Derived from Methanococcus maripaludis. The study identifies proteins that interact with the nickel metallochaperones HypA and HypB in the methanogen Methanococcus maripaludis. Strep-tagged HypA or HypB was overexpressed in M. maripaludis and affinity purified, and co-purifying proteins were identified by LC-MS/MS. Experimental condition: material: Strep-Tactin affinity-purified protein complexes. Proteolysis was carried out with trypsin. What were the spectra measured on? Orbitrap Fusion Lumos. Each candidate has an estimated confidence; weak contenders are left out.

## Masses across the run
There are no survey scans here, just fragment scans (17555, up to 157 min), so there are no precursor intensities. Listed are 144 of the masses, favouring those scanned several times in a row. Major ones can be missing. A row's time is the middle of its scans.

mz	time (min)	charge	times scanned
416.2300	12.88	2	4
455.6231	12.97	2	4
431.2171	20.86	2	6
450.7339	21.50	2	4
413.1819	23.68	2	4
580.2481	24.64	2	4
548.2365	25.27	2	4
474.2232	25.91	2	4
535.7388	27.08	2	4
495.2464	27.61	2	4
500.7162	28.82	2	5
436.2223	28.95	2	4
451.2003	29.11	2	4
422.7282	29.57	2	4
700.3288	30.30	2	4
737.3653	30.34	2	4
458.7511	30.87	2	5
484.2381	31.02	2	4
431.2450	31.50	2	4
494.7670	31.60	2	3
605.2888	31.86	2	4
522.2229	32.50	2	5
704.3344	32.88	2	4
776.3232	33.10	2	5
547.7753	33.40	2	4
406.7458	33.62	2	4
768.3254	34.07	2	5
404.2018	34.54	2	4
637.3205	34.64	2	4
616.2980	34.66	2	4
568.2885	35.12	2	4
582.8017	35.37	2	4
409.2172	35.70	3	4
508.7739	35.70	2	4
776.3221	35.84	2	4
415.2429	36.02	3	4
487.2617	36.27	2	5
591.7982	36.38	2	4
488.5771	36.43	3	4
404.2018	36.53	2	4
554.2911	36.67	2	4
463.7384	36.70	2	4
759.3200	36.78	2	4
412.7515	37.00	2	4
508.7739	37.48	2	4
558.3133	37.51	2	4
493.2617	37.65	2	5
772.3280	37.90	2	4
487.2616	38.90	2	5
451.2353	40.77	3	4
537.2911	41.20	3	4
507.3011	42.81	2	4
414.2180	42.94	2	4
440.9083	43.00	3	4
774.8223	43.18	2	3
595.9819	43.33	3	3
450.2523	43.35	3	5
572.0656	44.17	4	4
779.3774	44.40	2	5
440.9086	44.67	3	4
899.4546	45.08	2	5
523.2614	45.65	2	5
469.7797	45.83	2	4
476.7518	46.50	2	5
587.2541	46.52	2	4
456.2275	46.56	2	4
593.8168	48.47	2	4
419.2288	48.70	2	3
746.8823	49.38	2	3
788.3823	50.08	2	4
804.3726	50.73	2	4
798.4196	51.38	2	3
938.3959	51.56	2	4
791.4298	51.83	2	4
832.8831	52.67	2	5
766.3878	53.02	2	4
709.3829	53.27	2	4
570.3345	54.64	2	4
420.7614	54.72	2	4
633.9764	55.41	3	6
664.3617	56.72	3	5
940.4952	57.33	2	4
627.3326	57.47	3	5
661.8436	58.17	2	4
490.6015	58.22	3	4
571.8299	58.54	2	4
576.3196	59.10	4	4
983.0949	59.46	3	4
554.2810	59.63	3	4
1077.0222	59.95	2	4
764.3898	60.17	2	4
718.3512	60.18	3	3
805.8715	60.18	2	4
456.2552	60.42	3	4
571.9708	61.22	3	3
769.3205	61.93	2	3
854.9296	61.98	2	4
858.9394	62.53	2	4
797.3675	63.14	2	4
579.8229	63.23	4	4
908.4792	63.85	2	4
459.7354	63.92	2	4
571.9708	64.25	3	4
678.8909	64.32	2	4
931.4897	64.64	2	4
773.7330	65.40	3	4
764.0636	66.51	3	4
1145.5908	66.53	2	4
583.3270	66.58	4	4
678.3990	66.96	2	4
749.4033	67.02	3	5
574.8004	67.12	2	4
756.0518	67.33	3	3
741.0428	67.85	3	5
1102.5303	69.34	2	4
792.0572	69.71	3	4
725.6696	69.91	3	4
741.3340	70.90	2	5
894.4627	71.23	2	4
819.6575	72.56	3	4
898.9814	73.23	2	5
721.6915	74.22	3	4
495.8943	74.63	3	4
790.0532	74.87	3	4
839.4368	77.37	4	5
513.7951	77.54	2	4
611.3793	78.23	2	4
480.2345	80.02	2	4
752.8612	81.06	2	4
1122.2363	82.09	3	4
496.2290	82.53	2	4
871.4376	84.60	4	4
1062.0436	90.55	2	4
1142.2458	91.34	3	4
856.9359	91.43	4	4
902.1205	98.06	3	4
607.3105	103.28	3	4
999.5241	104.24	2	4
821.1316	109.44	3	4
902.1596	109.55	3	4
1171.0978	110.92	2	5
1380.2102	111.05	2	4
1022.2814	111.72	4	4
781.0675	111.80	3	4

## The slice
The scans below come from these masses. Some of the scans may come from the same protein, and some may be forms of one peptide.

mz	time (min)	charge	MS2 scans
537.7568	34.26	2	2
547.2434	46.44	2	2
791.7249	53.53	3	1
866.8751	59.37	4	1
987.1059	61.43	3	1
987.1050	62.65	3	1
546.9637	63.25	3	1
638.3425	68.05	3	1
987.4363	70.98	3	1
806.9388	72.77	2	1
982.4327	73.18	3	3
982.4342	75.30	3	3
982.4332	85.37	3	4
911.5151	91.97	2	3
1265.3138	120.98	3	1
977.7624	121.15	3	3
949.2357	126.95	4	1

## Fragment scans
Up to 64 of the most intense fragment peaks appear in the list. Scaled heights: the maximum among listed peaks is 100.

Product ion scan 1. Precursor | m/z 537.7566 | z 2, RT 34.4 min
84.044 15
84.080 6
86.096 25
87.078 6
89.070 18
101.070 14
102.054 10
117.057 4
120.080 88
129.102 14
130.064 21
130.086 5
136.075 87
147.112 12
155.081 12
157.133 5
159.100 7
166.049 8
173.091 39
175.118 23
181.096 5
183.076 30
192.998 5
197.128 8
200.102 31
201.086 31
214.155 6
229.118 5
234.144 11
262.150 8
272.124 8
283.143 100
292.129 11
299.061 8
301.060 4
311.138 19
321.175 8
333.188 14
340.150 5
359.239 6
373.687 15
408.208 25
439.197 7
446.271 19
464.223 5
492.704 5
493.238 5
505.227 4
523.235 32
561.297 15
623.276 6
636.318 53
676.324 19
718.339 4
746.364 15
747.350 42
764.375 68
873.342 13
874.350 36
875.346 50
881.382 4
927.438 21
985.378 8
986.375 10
Ranked matches: {"FYQIDSSSK": "99%"}
Annotation: 147.11 -> y1; 234.14 -> y2; 321.18 -> y3; 408.21 -> y4; 523.24 -> y5; 636.32 -> y6; 764.38 -> y7; 927.44 -> y8; 464.22 -> y8(2+); 311.14 -> b2; 439.20 -> b3; 129.10 -> y1-H2O; 130.09 -> y1-NH3; 505.23 -> y5-H2O; 746.36 -> y7-H2O; 747.35 -> y7-NH3; 373.69 -> y7-H2O(2+); 283.14 -> a2; 229.12 -> internal ID; 292.13 -> internal YQ; 84.04 -> immonium Q-NH3; 84.08 -> immonium K-NH3; 86.10 -> immonium L/I; 101.07 -> immonium Q; 120.08 -> immonium F; 136.08 -> immonium Y

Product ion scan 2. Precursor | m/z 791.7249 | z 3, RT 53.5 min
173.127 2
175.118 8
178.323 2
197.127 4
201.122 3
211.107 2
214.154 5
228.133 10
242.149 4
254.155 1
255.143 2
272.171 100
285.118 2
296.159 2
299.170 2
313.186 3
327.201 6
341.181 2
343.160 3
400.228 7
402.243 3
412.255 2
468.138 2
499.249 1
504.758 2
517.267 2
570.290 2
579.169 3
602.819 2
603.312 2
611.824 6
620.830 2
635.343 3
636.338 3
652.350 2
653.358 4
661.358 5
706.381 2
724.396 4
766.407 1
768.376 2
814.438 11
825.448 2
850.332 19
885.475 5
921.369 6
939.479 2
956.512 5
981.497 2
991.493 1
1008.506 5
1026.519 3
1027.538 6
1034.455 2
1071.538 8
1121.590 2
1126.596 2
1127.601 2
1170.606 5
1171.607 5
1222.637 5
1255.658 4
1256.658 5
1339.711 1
Ranked matches: {"QIASGPVATGGSITVLAPDSC[Trioxidation]QPR": "85%"}
Annotation: 175.12 -> y1; 272.17 -> y2; 400.23 -> y3; 850.33 -> y7; 921.37 -> y8; 1034.46 -> y9; 242.15 -> b2; 313.19 -> b3; 653.36 -> b7; 724.40 -> b8; 825.45 -> b9; 939.48 -> b11; 1026.52 -> b12; 1339.71 -> b15; 255.14 -> y2-NH3; 296.16 -> b3-NH3; 635.34 -> b7-H2O; 636.34 -> b7-NH3; 706.38 -> b8-H2O; 1008.51 -> b12-H2O; 1121.59 -> b13-H2O; 1222.64 -> b14-H2O; 214.15 -> a2; 173.13 -> internal SI-CO; 197.13 -> internal PV; 201.12 -> internal SI; 341.18 -> internal SGPV; 579.17 -> internal PDSC[Trioxidation]Q

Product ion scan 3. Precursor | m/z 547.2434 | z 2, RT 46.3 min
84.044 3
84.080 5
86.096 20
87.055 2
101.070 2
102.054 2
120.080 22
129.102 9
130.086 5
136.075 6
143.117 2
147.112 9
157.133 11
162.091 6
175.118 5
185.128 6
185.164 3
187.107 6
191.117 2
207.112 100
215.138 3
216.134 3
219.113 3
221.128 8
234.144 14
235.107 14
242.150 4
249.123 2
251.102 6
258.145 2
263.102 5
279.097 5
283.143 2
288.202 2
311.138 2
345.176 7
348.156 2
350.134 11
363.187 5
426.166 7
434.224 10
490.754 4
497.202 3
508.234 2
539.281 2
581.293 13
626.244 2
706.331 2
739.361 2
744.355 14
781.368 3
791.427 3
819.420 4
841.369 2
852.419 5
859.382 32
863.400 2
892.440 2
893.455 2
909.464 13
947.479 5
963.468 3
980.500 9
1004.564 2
Ranked matches: {"SFDYFAESK": "99%"}
Annotation: 147.11 -> y1; 234.14 -> y2; 363.19 -> y3; 434.22 -> y4; 581.29 -> y5; 744.36 -> y6; 859.38 -> y7; 235.11 -> b2; 350.13 -> b3; 129.10 -> y1-H2O; 130.09 -> y1-NH3; 216.13 -> y2-H2O; 345.18 -> y3-H2O; 841.37 -> y7-H2O; 207.11 -> a2; 191.12 -> internal FA-CO; 219.11 -> internal FA; 251.10 -> internal DY-CO; 263.10 -> internal FD; 279.10 -> internal DY; 283.14 -> internal YF-CO; 311.14 -> internal YF; 348.16 -> internal FAE; 426.17 -> internal FDY; 497.20 -> internal DYFA; 84.04 -> immonium E-H2O; 84.08 -> immonium K-NH3; 102.05 -> immonium E; 120.08 -> immonium F; 136.08 -> immonium Y

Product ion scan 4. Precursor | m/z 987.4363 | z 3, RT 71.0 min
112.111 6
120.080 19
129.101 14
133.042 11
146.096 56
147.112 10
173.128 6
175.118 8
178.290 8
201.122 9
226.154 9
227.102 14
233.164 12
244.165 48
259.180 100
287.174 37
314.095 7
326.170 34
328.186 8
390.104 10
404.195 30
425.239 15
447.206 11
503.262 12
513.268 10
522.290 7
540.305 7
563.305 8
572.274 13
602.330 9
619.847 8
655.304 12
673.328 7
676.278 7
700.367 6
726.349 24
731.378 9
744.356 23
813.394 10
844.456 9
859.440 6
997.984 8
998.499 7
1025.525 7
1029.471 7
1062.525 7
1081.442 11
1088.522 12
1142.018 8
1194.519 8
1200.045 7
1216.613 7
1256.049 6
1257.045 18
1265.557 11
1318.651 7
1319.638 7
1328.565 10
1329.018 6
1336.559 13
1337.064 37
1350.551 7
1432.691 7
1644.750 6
Ranked matches: no peptide assigned

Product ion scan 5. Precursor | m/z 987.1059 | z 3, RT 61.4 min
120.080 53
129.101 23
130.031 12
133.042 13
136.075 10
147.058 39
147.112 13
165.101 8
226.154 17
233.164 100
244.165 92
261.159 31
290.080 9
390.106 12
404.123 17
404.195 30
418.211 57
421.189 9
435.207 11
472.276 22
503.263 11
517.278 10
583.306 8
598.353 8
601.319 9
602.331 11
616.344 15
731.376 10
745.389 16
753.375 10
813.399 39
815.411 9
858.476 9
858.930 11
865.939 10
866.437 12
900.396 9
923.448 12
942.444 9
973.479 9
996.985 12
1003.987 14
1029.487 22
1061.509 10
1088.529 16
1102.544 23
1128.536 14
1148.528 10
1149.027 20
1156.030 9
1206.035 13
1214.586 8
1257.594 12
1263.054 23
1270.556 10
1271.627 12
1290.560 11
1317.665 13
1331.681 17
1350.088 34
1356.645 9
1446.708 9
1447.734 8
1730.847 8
Ranked matches: unidentified

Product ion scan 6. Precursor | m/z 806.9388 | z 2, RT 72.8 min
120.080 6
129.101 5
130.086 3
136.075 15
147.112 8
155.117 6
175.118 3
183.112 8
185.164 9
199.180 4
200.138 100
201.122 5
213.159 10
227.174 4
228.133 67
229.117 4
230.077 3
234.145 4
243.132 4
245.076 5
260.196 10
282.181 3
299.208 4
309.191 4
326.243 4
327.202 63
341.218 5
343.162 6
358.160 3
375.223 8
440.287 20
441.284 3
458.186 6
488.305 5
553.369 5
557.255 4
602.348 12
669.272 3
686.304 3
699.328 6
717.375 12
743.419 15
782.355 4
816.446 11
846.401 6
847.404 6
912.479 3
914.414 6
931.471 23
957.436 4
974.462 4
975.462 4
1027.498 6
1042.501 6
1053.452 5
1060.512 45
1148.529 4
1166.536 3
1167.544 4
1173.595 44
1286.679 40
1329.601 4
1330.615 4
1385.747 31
Ranked matches: {"NIVLLEDVDNLDIK": "99%"}
Annotation: 147.11 -> y1; 260.20 -> y2; 375.22 -> y3; 488.31 -> y4; 602.35 -> y5; 717.38 -> y6; 816.45 -> y7; 931.47 -> y8; 1060.51 -> y9; 1173.60 -> y10; 1286.68 -> y11; 1385.75 -> y12; 228.13 -> b2; 327.20 -> b3; 440.29 -> b4; 553.37 -> b5; 129.10 -> y1-H2O; 130.09 -> y1-NH3; 1042.50 -> y9-H2O; 309.19 -> b3-H2O; 200.14 -> a2; 299.21 -> a3; 185.16 -> internal IV-CO; 199.18 -> internal LL-CO; 201.12 -> internal LD-CO; 213.16 -> internal IV; 227.17 -> internal LL; 229.12 -> internal LD; 230.08 -> internal DN; 243.13 -> internal LE; 245.08 -> internal ED; 326.24 -> internal IVL; 343.16 -> internal DNL; 358.16 -> internal LED; 458.19 -> internal DNLD

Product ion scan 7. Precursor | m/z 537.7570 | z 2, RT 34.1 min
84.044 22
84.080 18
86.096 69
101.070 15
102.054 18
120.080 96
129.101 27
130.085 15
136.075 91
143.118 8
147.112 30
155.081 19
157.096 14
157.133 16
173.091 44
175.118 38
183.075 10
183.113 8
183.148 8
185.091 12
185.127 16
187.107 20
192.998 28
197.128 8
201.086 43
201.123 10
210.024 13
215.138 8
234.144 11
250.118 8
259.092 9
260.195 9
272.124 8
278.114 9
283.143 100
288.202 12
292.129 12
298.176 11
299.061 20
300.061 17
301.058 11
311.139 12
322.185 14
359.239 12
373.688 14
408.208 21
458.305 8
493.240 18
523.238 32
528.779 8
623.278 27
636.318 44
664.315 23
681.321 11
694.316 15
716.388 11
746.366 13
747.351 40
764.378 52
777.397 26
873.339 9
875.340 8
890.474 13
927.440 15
Same precursor as scan 1 and at about the same time. Recurring here: that scan's b2, y1, y2, y4, y5, y6, y7 and y8.
Ranked matches: {"FYQIDSSSK": "99%"}
Annotation: 147.11 -> y1; 234.14 -> y2; 408.21 -> y4; 523.24 -> y5; 636.32 -> y6; 764.38 -> y7; 927.44 -> y8; 311.14 -> b2; 129.10 -> y1-H2O; 130.09 -> y1-NH3; 746.37 -> y7-H2O; 747.35 -> y7-NH3; 373.69 -> y7-H2O(2+); 283.14 -> a2; 292.13 -> internal YQ; 84.04 -> immonium Q-NH3; 84.08 -> immonium K-NH3; 86.10 -> immonium L/I; 101.07 -> immonium Q; 120.08 -> immonium F; 136.08 -> immonium Y

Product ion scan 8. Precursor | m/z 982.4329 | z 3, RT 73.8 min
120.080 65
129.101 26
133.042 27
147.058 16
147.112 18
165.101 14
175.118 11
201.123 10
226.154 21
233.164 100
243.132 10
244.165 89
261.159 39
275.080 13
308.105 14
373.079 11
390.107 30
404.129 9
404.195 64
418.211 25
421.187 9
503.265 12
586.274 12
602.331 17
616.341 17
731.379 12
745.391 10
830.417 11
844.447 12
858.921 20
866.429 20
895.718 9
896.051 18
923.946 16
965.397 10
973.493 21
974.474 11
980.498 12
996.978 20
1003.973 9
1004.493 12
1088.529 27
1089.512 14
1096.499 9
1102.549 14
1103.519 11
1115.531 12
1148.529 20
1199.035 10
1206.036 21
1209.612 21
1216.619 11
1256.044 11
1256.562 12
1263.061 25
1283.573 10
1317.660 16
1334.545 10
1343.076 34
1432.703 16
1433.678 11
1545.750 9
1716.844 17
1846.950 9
Ranked matches: {"IFC[Carbamidomethyl]NDC[Carbamidomethyl]E[Methyl]FEGNLDTKDELEVVC[Carbamidomethyl]PK": "70%", "IFC[Carbamidomethyl]NDC[Carbamidomethyl]EFE[Methyl]GNLDTKDELEVVC[Carbamidomethyl]PK": "20%"}
Annotation under the best match: 147.11 -> y1; 244.17 -> y2; 404.20 -> y3; 503.27 -> y4; 602.33 -> y5; 731.38 -> y6; 844.45 -> y7; 973.49 -> y8; 1088.53 -> y9; 1216.62 -> y10; 1317.66 -> y11; 1432.70 -> y12; 830.42 -> y14(2+); 1716.84 -> y15; 858.92 -> y15(2+); 996.98 -> y17(2+); 1148.53 -> y19(2+); 1206.04 -> y20(2+); 1263.06 -> y21(2+); 1343.08 -> y22(2+); 895.72 -> y22(3+); 261.16 -> b2; 421.19 -> b3; 129.10 -> y1-H2O; 226.15 -> y2-H2O; 1334.55 -> y22-NH3(2+); 233.16 -> a2; 243.13 -> internal EL; 275.08 -> internal C[Carbamidomethyl]N; 308.11 -> internal FC[Carbamidomethyl]; 390.11 -> internal C[Carbamidomethyl]ND; 120.08 -> immonium F; 133.04 -> immonium C(cam); 896.05 -> y22(3+) isotope

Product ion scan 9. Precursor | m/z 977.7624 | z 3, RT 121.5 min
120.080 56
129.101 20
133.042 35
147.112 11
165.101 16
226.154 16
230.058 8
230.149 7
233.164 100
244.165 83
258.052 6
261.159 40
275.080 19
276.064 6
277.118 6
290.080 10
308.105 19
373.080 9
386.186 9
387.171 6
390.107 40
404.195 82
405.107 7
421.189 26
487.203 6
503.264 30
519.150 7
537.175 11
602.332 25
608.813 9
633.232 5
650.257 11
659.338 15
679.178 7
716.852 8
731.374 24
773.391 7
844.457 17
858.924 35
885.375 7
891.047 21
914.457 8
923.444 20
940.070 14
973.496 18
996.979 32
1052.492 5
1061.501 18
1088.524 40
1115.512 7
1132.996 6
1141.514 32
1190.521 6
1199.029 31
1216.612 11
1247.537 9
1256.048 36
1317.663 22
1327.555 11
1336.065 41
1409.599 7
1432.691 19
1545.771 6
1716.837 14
Ranked matches: {"IFC[Carbamidomethyl]NDC[Carbamidomethyl]EFEGNLDTKDELEVVC[Carbamidomethyl]PK": "99%"}
Annotation: 147.11 -> y1; 244.17 -> y2; 404.20 -> y3; 503.26 -> y4; 602.33 -> y5; 731.37 -> y6; 844.46 -> y7; 973.50 -> y8; 1088.52 -> y9; 1216.61 -> y10; 608.81 -> y10(2+); 1317.66 -> y11; 659.34 -> y11(2+); 1432.69 -> y12; 716.85 -> y12(2+); 1545.77 -> y13; 773.39 -> y13(2+); 1716.84 -> y15; 858.92 -> y15(2+); 923.44 -> y16(2+); 996.98 -> y17(2+); 1061.50 -> y18(2+); 1141.51 -> y19(2+); 1199.03 -> y20(2+); 1256.05 -> y21(2+); 1336.07 -> y22(2+); 891.05 -> y22(3+); 1409.60 -> y23(2+); 940.07 -> y23(3+); 261.16 -> b2; 421.19 -> b3; 650.26 -> b5; 129.10 -> y1-H2O; 226.15 -> y2-H2O; 386.19 -> y3-H2O; 387.17 -> y3-NH3; 1052.49 -> y18-H2O(2+); 1133.00 -> y19-NH3(2+); 1190.52 -> y20-NH3(2+); 1247.54 -> y21-NH3(2+); 1327.56 -> y22-NH3(2+); 633.23 -> b5-NH3; 233.16 -> a2; 230.15 -> internal TK; 275.08 -> internal C[Carbamidomethyl]N; 276.06 -> internal DC[Carbamidomethyl]; 277.12 -> internal EF; 290.08 -> internal C[Carbamidomethyl]E; 308.11 -> internal FC[Carbamidomethyl]; 390.11 -> internal C[Carbamidomethyl]ND; 405.11 -> internal DC[Carbamidomethyl]E; 487.20 -> internal DELE; 519.15 -> internal NDC[Carbamidomethyl]E; 537.18 -> internal FC[Carbamidomethyl]ND; 120.08 -> immonium F; 133.04 -> immonium C(cam)

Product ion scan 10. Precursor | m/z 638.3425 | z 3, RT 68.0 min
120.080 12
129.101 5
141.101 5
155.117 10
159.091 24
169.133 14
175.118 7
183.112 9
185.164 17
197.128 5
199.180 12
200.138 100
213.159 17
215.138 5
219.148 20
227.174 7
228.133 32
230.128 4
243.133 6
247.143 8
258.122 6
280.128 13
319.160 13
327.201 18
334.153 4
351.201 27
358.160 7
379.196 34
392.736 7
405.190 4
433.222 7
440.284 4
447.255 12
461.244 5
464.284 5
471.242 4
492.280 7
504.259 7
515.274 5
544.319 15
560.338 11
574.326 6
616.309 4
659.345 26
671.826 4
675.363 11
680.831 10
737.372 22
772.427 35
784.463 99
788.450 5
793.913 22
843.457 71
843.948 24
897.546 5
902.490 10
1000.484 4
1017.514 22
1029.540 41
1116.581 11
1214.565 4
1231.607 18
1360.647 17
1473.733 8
Compared with scan 6, this peptide measures about 300.14 Da heavier. Shared peaks include scan 6's b2, b3 and b4. Shifted by that mass: that scan's y1 to 447.26 (y4 here), y2 to 560.34 (y5 here), y3 to 675.36 (y6 here), y4 to 788.45 (y7 here), y5 to 902.49 (y8 here).
Ranked matches: {"NIVLLEDVDNLDIKGDK": "99%"}
Annotation: 319.16 -> y3; 447.26 -> y4; 560.34 -> y5; 675.36 -> y6; 788.45 -> y7; 902.49 -> y8; 1017.51 -> y9; 1116.58 -> y10; 1231.61 -> y11; 616.31 -> y11(2+); 1360.65 -> y12; 680.83 -> y12(2+); 1473.73 -> y13; 737.37 -> y13(2+); 793.91 -> y14(2+); 228.13 -> b2; 327.20 -> b3; 440.28 -> b4; 129.10 -> y1-H2O; 1000.48 -> y9-NH3; 671.83 -> y12-H2O(2+); 200.14 -> a2; 185.16 -> internal IV-CO; 199.18 -> internal LL-CO; 213.16 -> internal IV; 215.14 -> internal LE-CO; 227.17 -> internal LL; 243.13 -> internal LE; 358.16 -> internal LED; 471.24 -> internal LLED
Probable second peptide in the scan: VFWALDANLAR/2 at m/z 638.34, with 175.12 -> y1; 247.14 -> b2; 433.22 -> b3; 504.26 -> b4; 544.32 -> y5; 659.35 -> y6; 772.43 -> y7; 1029.54 -> y9

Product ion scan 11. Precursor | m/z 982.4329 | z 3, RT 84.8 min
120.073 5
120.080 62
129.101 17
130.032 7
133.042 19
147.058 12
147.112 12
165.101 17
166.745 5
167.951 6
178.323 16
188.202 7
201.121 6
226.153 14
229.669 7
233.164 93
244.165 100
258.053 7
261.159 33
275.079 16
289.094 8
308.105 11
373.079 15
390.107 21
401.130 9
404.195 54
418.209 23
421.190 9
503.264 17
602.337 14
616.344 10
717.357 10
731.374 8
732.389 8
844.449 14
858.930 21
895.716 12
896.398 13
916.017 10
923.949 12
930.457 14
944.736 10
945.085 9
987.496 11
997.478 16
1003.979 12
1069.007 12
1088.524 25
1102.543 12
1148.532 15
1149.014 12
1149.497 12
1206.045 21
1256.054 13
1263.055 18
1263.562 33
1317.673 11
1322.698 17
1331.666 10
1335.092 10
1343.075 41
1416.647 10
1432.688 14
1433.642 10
Relative to scan 9, this peptide measures about 14.01 Da heavier. Shared peaks include scan 9's y4, y5, y6, y7, y9, y11, y12 and y15(2+). Moved by the same mass, divided by the ion's charge: scan 9's y16(2+) to 930.46, y17(2+) to 1003.98, y19(2+) to 1148.53, y20(2+) to 1206.05, y21(2+) to 1263.06.
Ranked matches: {"IFC[Carbamidomethyl]NDC[Carbamidomethyl]EFE[Methyl]GNLDTKDELEVVC[Carbamidomethyl]PK": "85%"}
Annotation: 147.11 -> y1; 244.17 -> y2; 404.20 -> y3; 503.26 -> y4; 602.34 -> y5; 731.37 -> y6; 844.45 -> y7; 1088.52 -> y9; 1317.67 -> y11; 1432.69 -> y12; 858.93 -> y15(2+); 930.46 -> y16(2+); 1003.98 -> y17(2+); 1148.53 -> y19(2+); 1206.05 -> y20(2+); 1263.06 -> y21(2+); 1343.08 -> y22(2+); 895.72 -> y22(3+); 944.74 -> y23(3+); 261.16 -> b2; 421.19 -> b3; 129.10 -> y1-H2O; 226.15 -> y2-H2O; 233.16 -> a2; 275.08 -> internal C[Carbamidomethyl]N; 308.11 -> internal FC[Carbamidomethyl]; 390.11 -> internal C[Carbamidomethyl]ND; 120.08 -> immonium F; 133.04 -> immonium C(cam); 1263.56 -> y21(2+) isotope

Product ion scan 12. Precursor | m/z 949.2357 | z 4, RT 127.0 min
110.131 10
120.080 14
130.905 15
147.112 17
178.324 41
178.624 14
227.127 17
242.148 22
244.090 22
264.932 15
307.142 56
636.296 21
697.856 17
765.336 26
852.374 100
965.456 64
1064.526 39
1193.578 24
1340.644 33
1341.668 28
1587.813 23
Ranked matches: {"VNDINLEIGDLTLISLDQLQFVFEVISEDTIC[Carbamidomethyl]K": "90%"}
Annotation: 147.11 -> y1; 307.14 -> y2; 636.30 -> y5; 765.34 -> y6; 852.37 -> y7; 965.46 -> y8; 1064.53 -> y9; 1193.58 -> y10; 1340.64 -> y11; 242.15 -> internal QL; 244.09 -> internal DQ; 120.08 -> immonium F

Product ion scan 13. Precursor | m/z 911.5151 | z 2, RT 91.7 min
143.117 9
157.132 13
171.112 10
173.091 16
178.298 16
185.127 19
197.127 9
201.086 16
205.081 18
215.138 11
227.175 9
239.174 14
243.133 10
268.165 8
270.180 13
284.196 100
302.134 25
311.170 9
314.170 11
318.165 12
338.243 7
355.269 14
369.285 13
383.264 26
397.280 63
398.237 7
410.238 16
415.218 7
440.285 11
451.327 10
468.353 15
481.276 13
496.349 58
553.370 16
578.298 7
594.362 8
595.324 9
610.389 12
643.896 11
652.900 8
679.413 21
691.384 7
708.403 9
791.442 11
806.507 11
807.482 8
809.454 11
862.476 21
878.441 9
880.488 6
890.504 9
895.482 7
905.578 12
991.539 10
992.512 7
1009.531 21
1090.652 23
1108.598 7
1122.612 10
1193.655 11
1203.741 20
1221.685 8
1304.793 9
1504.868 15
Ranked matches: unknown

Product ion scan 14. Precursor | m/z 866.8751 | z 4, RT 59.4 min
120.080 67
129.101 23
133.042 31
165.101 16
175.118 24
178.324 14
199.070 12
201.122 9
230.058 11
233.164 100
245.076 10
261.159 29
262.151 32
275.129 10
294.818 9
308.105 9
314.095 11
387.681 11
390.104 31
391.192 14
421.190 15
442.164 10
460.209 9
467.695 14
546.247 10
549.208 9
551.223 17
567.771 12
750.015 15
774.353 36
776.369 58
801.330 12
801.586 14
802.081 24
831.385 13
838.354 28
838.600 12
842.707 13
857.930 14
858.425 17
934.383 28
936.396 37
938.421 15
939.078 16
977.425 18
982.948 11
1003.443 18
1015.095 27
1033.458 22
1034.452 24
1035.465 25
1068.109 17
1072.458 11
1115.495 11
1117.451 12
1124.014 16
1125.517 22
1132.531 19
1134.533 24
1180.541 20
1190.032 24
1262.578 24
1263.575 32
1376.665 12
Ranked matches: {"IFC[Carbamidomethyl]NDC[Carbamidomethyl]EFEGDLDTKDELEVVC[Carbamidomethyl]PKC[Carbamidomethyl]ESR": "85%"}
Annotation: 175.12 -> y1; 262.15 -> y2; 391.19 -> y3; 551.22 -> y4; 776.37 -> y6; 936.40 -> y7; 1035.47 -> y8; 1134.53 -> y9; 567.77 -> y9(2+); 1263.58 -> y10; 1376.67 -> y11; 982.95 -> y16(2+); 1125.52 -> y19(2+); 1190.03 -> y20(2+); 842.71 -> y21(3+); 939.08 -> y23(3+); 977.43 -> y24(3+); 838.60 -> y27(4+); 261.16 -> b2; 421.19 -> b3; 233.16 -> a2; 245.08 -> internal DE; 308.11 -> internal FC[Carbamidomethyl]; 390.10 -> internal C[Carbamidomethyl]ND; 120.08 -> immonium F; 133.04 -> immonium C(cam)

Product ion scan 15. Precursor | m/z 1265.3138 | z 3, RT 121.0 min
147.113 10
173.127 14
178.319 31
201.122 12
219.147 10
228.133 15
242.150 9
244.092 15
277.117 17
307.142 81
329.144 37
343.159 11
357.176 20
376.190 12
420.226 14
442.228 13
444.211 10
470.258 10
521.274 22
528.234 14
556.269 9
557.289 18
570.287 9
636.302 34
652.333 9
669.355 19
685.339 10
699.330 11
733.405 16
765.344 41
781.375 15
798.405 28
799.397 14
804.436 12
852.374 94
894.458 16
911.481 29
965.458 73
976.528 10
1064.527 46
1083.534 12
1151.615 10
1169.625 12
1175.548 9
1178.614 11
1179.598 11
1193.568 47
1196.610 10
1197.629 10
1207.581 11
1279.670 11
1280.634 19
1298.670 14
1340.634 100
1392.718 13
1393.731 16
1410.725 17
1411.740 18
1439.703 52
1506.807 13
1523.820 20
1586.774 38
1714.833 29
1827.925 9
Same neutral mass as scan 12, at another charge, but 6 min earlier. The peaks in common include scan 12's y2, y5, y6, y7, y8, y9, y10 and y11.
Ranked matches: {"VNDINLEIGDLTLISLDQLQFVFEVISEDTIC[Carbamidomethyl]K": "99%"}
Annotation: 147.11 -> y1; 307.14 -> y2; 420.23 -> y3; 521.27 -> y4; 636.30 -> y5; 765.34 -> y6; 852.37 -> y7; 965.46 -> y8; 1064.53 -> y9; 1193.57 -> y10; 1340.63 -> y11; 1439.70 -> y12; 1586.77 -> y13; 1714.83 -> y14; 1827.93 -> y15; 329.14 -> b3; 442.23 -> b4; 556.27 -> b5; 669.36 -> b6; 798.41 -> b7; 911.48 -> b8; 1083.53 -> b10; 1196.61 -> b11; 1523.82 -> b14; 1175.55 -> y10-H2O; 652.33 -> b6-NH3; 781.38 -> b7-NH3; 894.46 -> b8-NH3; 1280.63 -> b12-NH3; 1506.81 -> b14-NH3; 173.13 -> internal IS-CO; 201.12 -> internal IS; 228.13 -> internal IN; 242.15 -> internal QL; 244.09 -> internal DQ; 277.12 -> internal FE; 343.16 -> internal NDI; 357.18 -> internal NLE; 444.21 -> internal SLDQ; 470.26 -> internal INLE

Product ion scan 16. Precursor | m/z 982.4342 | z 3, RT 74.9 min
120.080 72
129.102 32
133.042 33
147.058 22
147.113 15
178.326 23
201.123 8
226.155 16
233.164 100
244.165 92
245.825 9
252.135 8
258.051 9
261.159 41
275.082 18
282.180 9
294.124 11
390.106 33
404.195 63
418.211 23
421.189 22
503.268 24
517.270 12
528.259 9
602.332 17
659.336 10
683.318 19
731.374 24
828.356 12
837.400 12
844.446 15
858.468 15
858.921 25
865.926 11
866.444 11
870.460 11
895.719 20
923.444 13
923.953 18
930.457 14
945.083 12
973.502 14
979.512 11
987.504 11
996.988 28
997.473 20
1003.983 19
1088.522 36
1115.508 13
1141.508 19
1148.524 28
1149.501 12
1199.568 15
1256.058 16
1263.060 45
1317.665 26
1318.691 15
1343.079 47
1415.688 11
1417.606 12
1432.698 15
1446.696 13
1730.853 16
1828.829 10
Ranked matches: no peptide assigned

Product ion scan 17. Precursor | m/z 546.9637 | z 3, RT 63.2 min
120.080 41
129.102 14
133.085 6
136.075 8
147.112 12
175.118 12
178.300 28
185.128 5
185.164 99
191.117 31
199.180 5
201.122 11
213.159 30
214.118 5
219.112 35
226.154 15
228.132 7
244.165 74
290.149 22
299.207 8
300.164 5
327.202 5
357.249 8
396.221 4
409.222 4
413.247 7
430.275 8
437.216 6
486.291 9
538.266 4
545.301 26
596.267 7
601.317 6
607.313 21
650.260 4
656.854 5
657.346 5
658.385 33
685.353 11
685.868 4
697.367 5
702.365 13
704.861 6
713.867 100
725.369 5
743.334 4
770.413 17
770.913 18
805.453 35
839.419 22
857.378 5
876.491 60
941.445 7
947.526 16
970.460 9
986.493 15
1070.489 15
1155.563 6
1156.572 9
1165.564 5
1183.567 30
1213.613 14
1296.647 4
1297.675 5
Ranked matches: {"VLGGVGGLFHTDELPK": "99%"}
Annotation: 147.11 -> y1; 244.17 -> y2; 357.25 -> y3; 486.29 -> y4; 601.32 -> y5; 702.37 -> y6; 839.42 -> y7; 986.49 -> y8; 1213.61 -> y11; 607.31 -> y11(2+); 656.85 -> y12(2+); 685.35 -> y13(2+); 713.87 -> y14(2+); 770.41 -> y15(2+); 213.16 -> b2; 327.20 -> b4; 129.10 -> y1-H2O; 226.15 -> y2-H2O; 704.86 -> y14-H2O(2+); 185.16 -> a2; 299.21 -> a4; 214.12 -> internal GGV; 228.13 -> internal LGG; 120.08 -> immonium F; 770.91 -> y15(2+) isotope

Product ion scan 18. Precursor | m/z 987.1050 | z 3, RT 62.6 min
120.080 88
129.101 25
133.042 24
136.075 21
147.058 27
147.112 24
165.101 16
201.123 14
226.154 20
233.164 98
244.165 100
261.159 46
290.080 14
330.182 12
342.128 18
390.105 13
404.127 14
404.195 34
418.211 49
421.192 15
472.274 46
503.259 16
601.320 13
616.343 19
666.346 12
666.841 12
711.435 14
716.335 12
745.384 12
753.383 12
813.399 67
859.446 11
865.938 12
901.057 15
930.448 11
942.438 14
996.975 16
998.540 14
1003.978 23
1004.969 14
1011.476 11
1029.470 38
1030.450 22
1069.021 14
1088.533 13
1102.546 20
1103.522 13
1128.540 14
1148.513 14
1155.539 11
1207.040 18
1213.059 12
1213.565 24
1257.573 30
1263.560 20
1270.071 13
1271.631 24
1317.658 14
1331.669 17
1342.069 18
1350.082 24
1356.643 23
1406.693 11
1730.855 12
Ranked matches: unassigned

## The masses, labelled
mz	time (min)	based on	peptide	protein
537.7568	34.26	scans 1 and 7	FYQIDSSSK	histidine kinase (A0A7J9P907)
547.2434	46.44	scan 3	SFDYFAESK	histidine kinase (A0A7J9P907)
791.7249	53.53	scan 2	QIASGPVATGGSITVLAPDSC[Trioxidation]QPR	-
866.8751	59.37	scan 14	IFC[Carbamidomethyl]NDC[Carbamidomethyl]EFEGDLDTKDELEVVC[Carbamidomethyl]PKC[Carbamidomethyl]ESR	-
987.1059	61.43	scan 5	unknown	-
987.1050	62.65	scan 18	unknown	-
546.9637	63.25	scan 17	VLGGVGGLFHTDELPK	gatE
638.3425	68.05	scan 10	NIVLLEDVDNLDIKGDK	histidine kinase (A0A7J9P907)
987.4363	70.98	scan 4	unknown	-
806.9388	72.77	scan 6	NIVLLEDVDNLDIK	histidine kinase (A0A7J9P907)
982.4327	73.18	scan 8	IFC[Carbamidomethyl]NDC[Carbamidomethyl]E[Methyl]FEGNLDTKDELEVVC[Carbamidomethyl]PK (site uncertain)	hypA
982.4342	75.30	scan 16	unknown	-
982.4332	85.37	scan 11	IFC[Carbamidomethyl]NDC[Carbamidomethyl]EFE[Methyl]GNLDTKDELEVVC[Carbamidomethyl]PK	hypA
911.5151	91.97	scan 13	unknown	-
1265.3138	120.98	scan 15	VNDINLEIGDLTLISLDQLQFVFEVISEDTIC[Carbamidomethyl]K	hypA
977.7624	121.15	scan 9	IFC[Carbamidomethyl]NDC[Carbamidomethyl]EFEGNLDTKDELEVVC[Carbamidomethyl]PK	hypA
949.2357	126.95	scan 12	VNDINLEIGDLTLISLDQLQFVFEVISEDTIC[Carbamidomethyl]K	hypA

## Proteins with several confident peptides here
- Scans 1, 3, 6, 7 and 10: 4 peptides of histidine kinase (HNP93_000610, A0A7J9P907). These scans cover residues 479-504 and 562-570 of its 614 residues.
- Scans 8, 9, 11, 12 and 15: 2 peptides of Hydrogenase maturation factor HypA (hypA, Q6M0H0). These scans cover residues 31-63 and 76-99 of its 126 residues.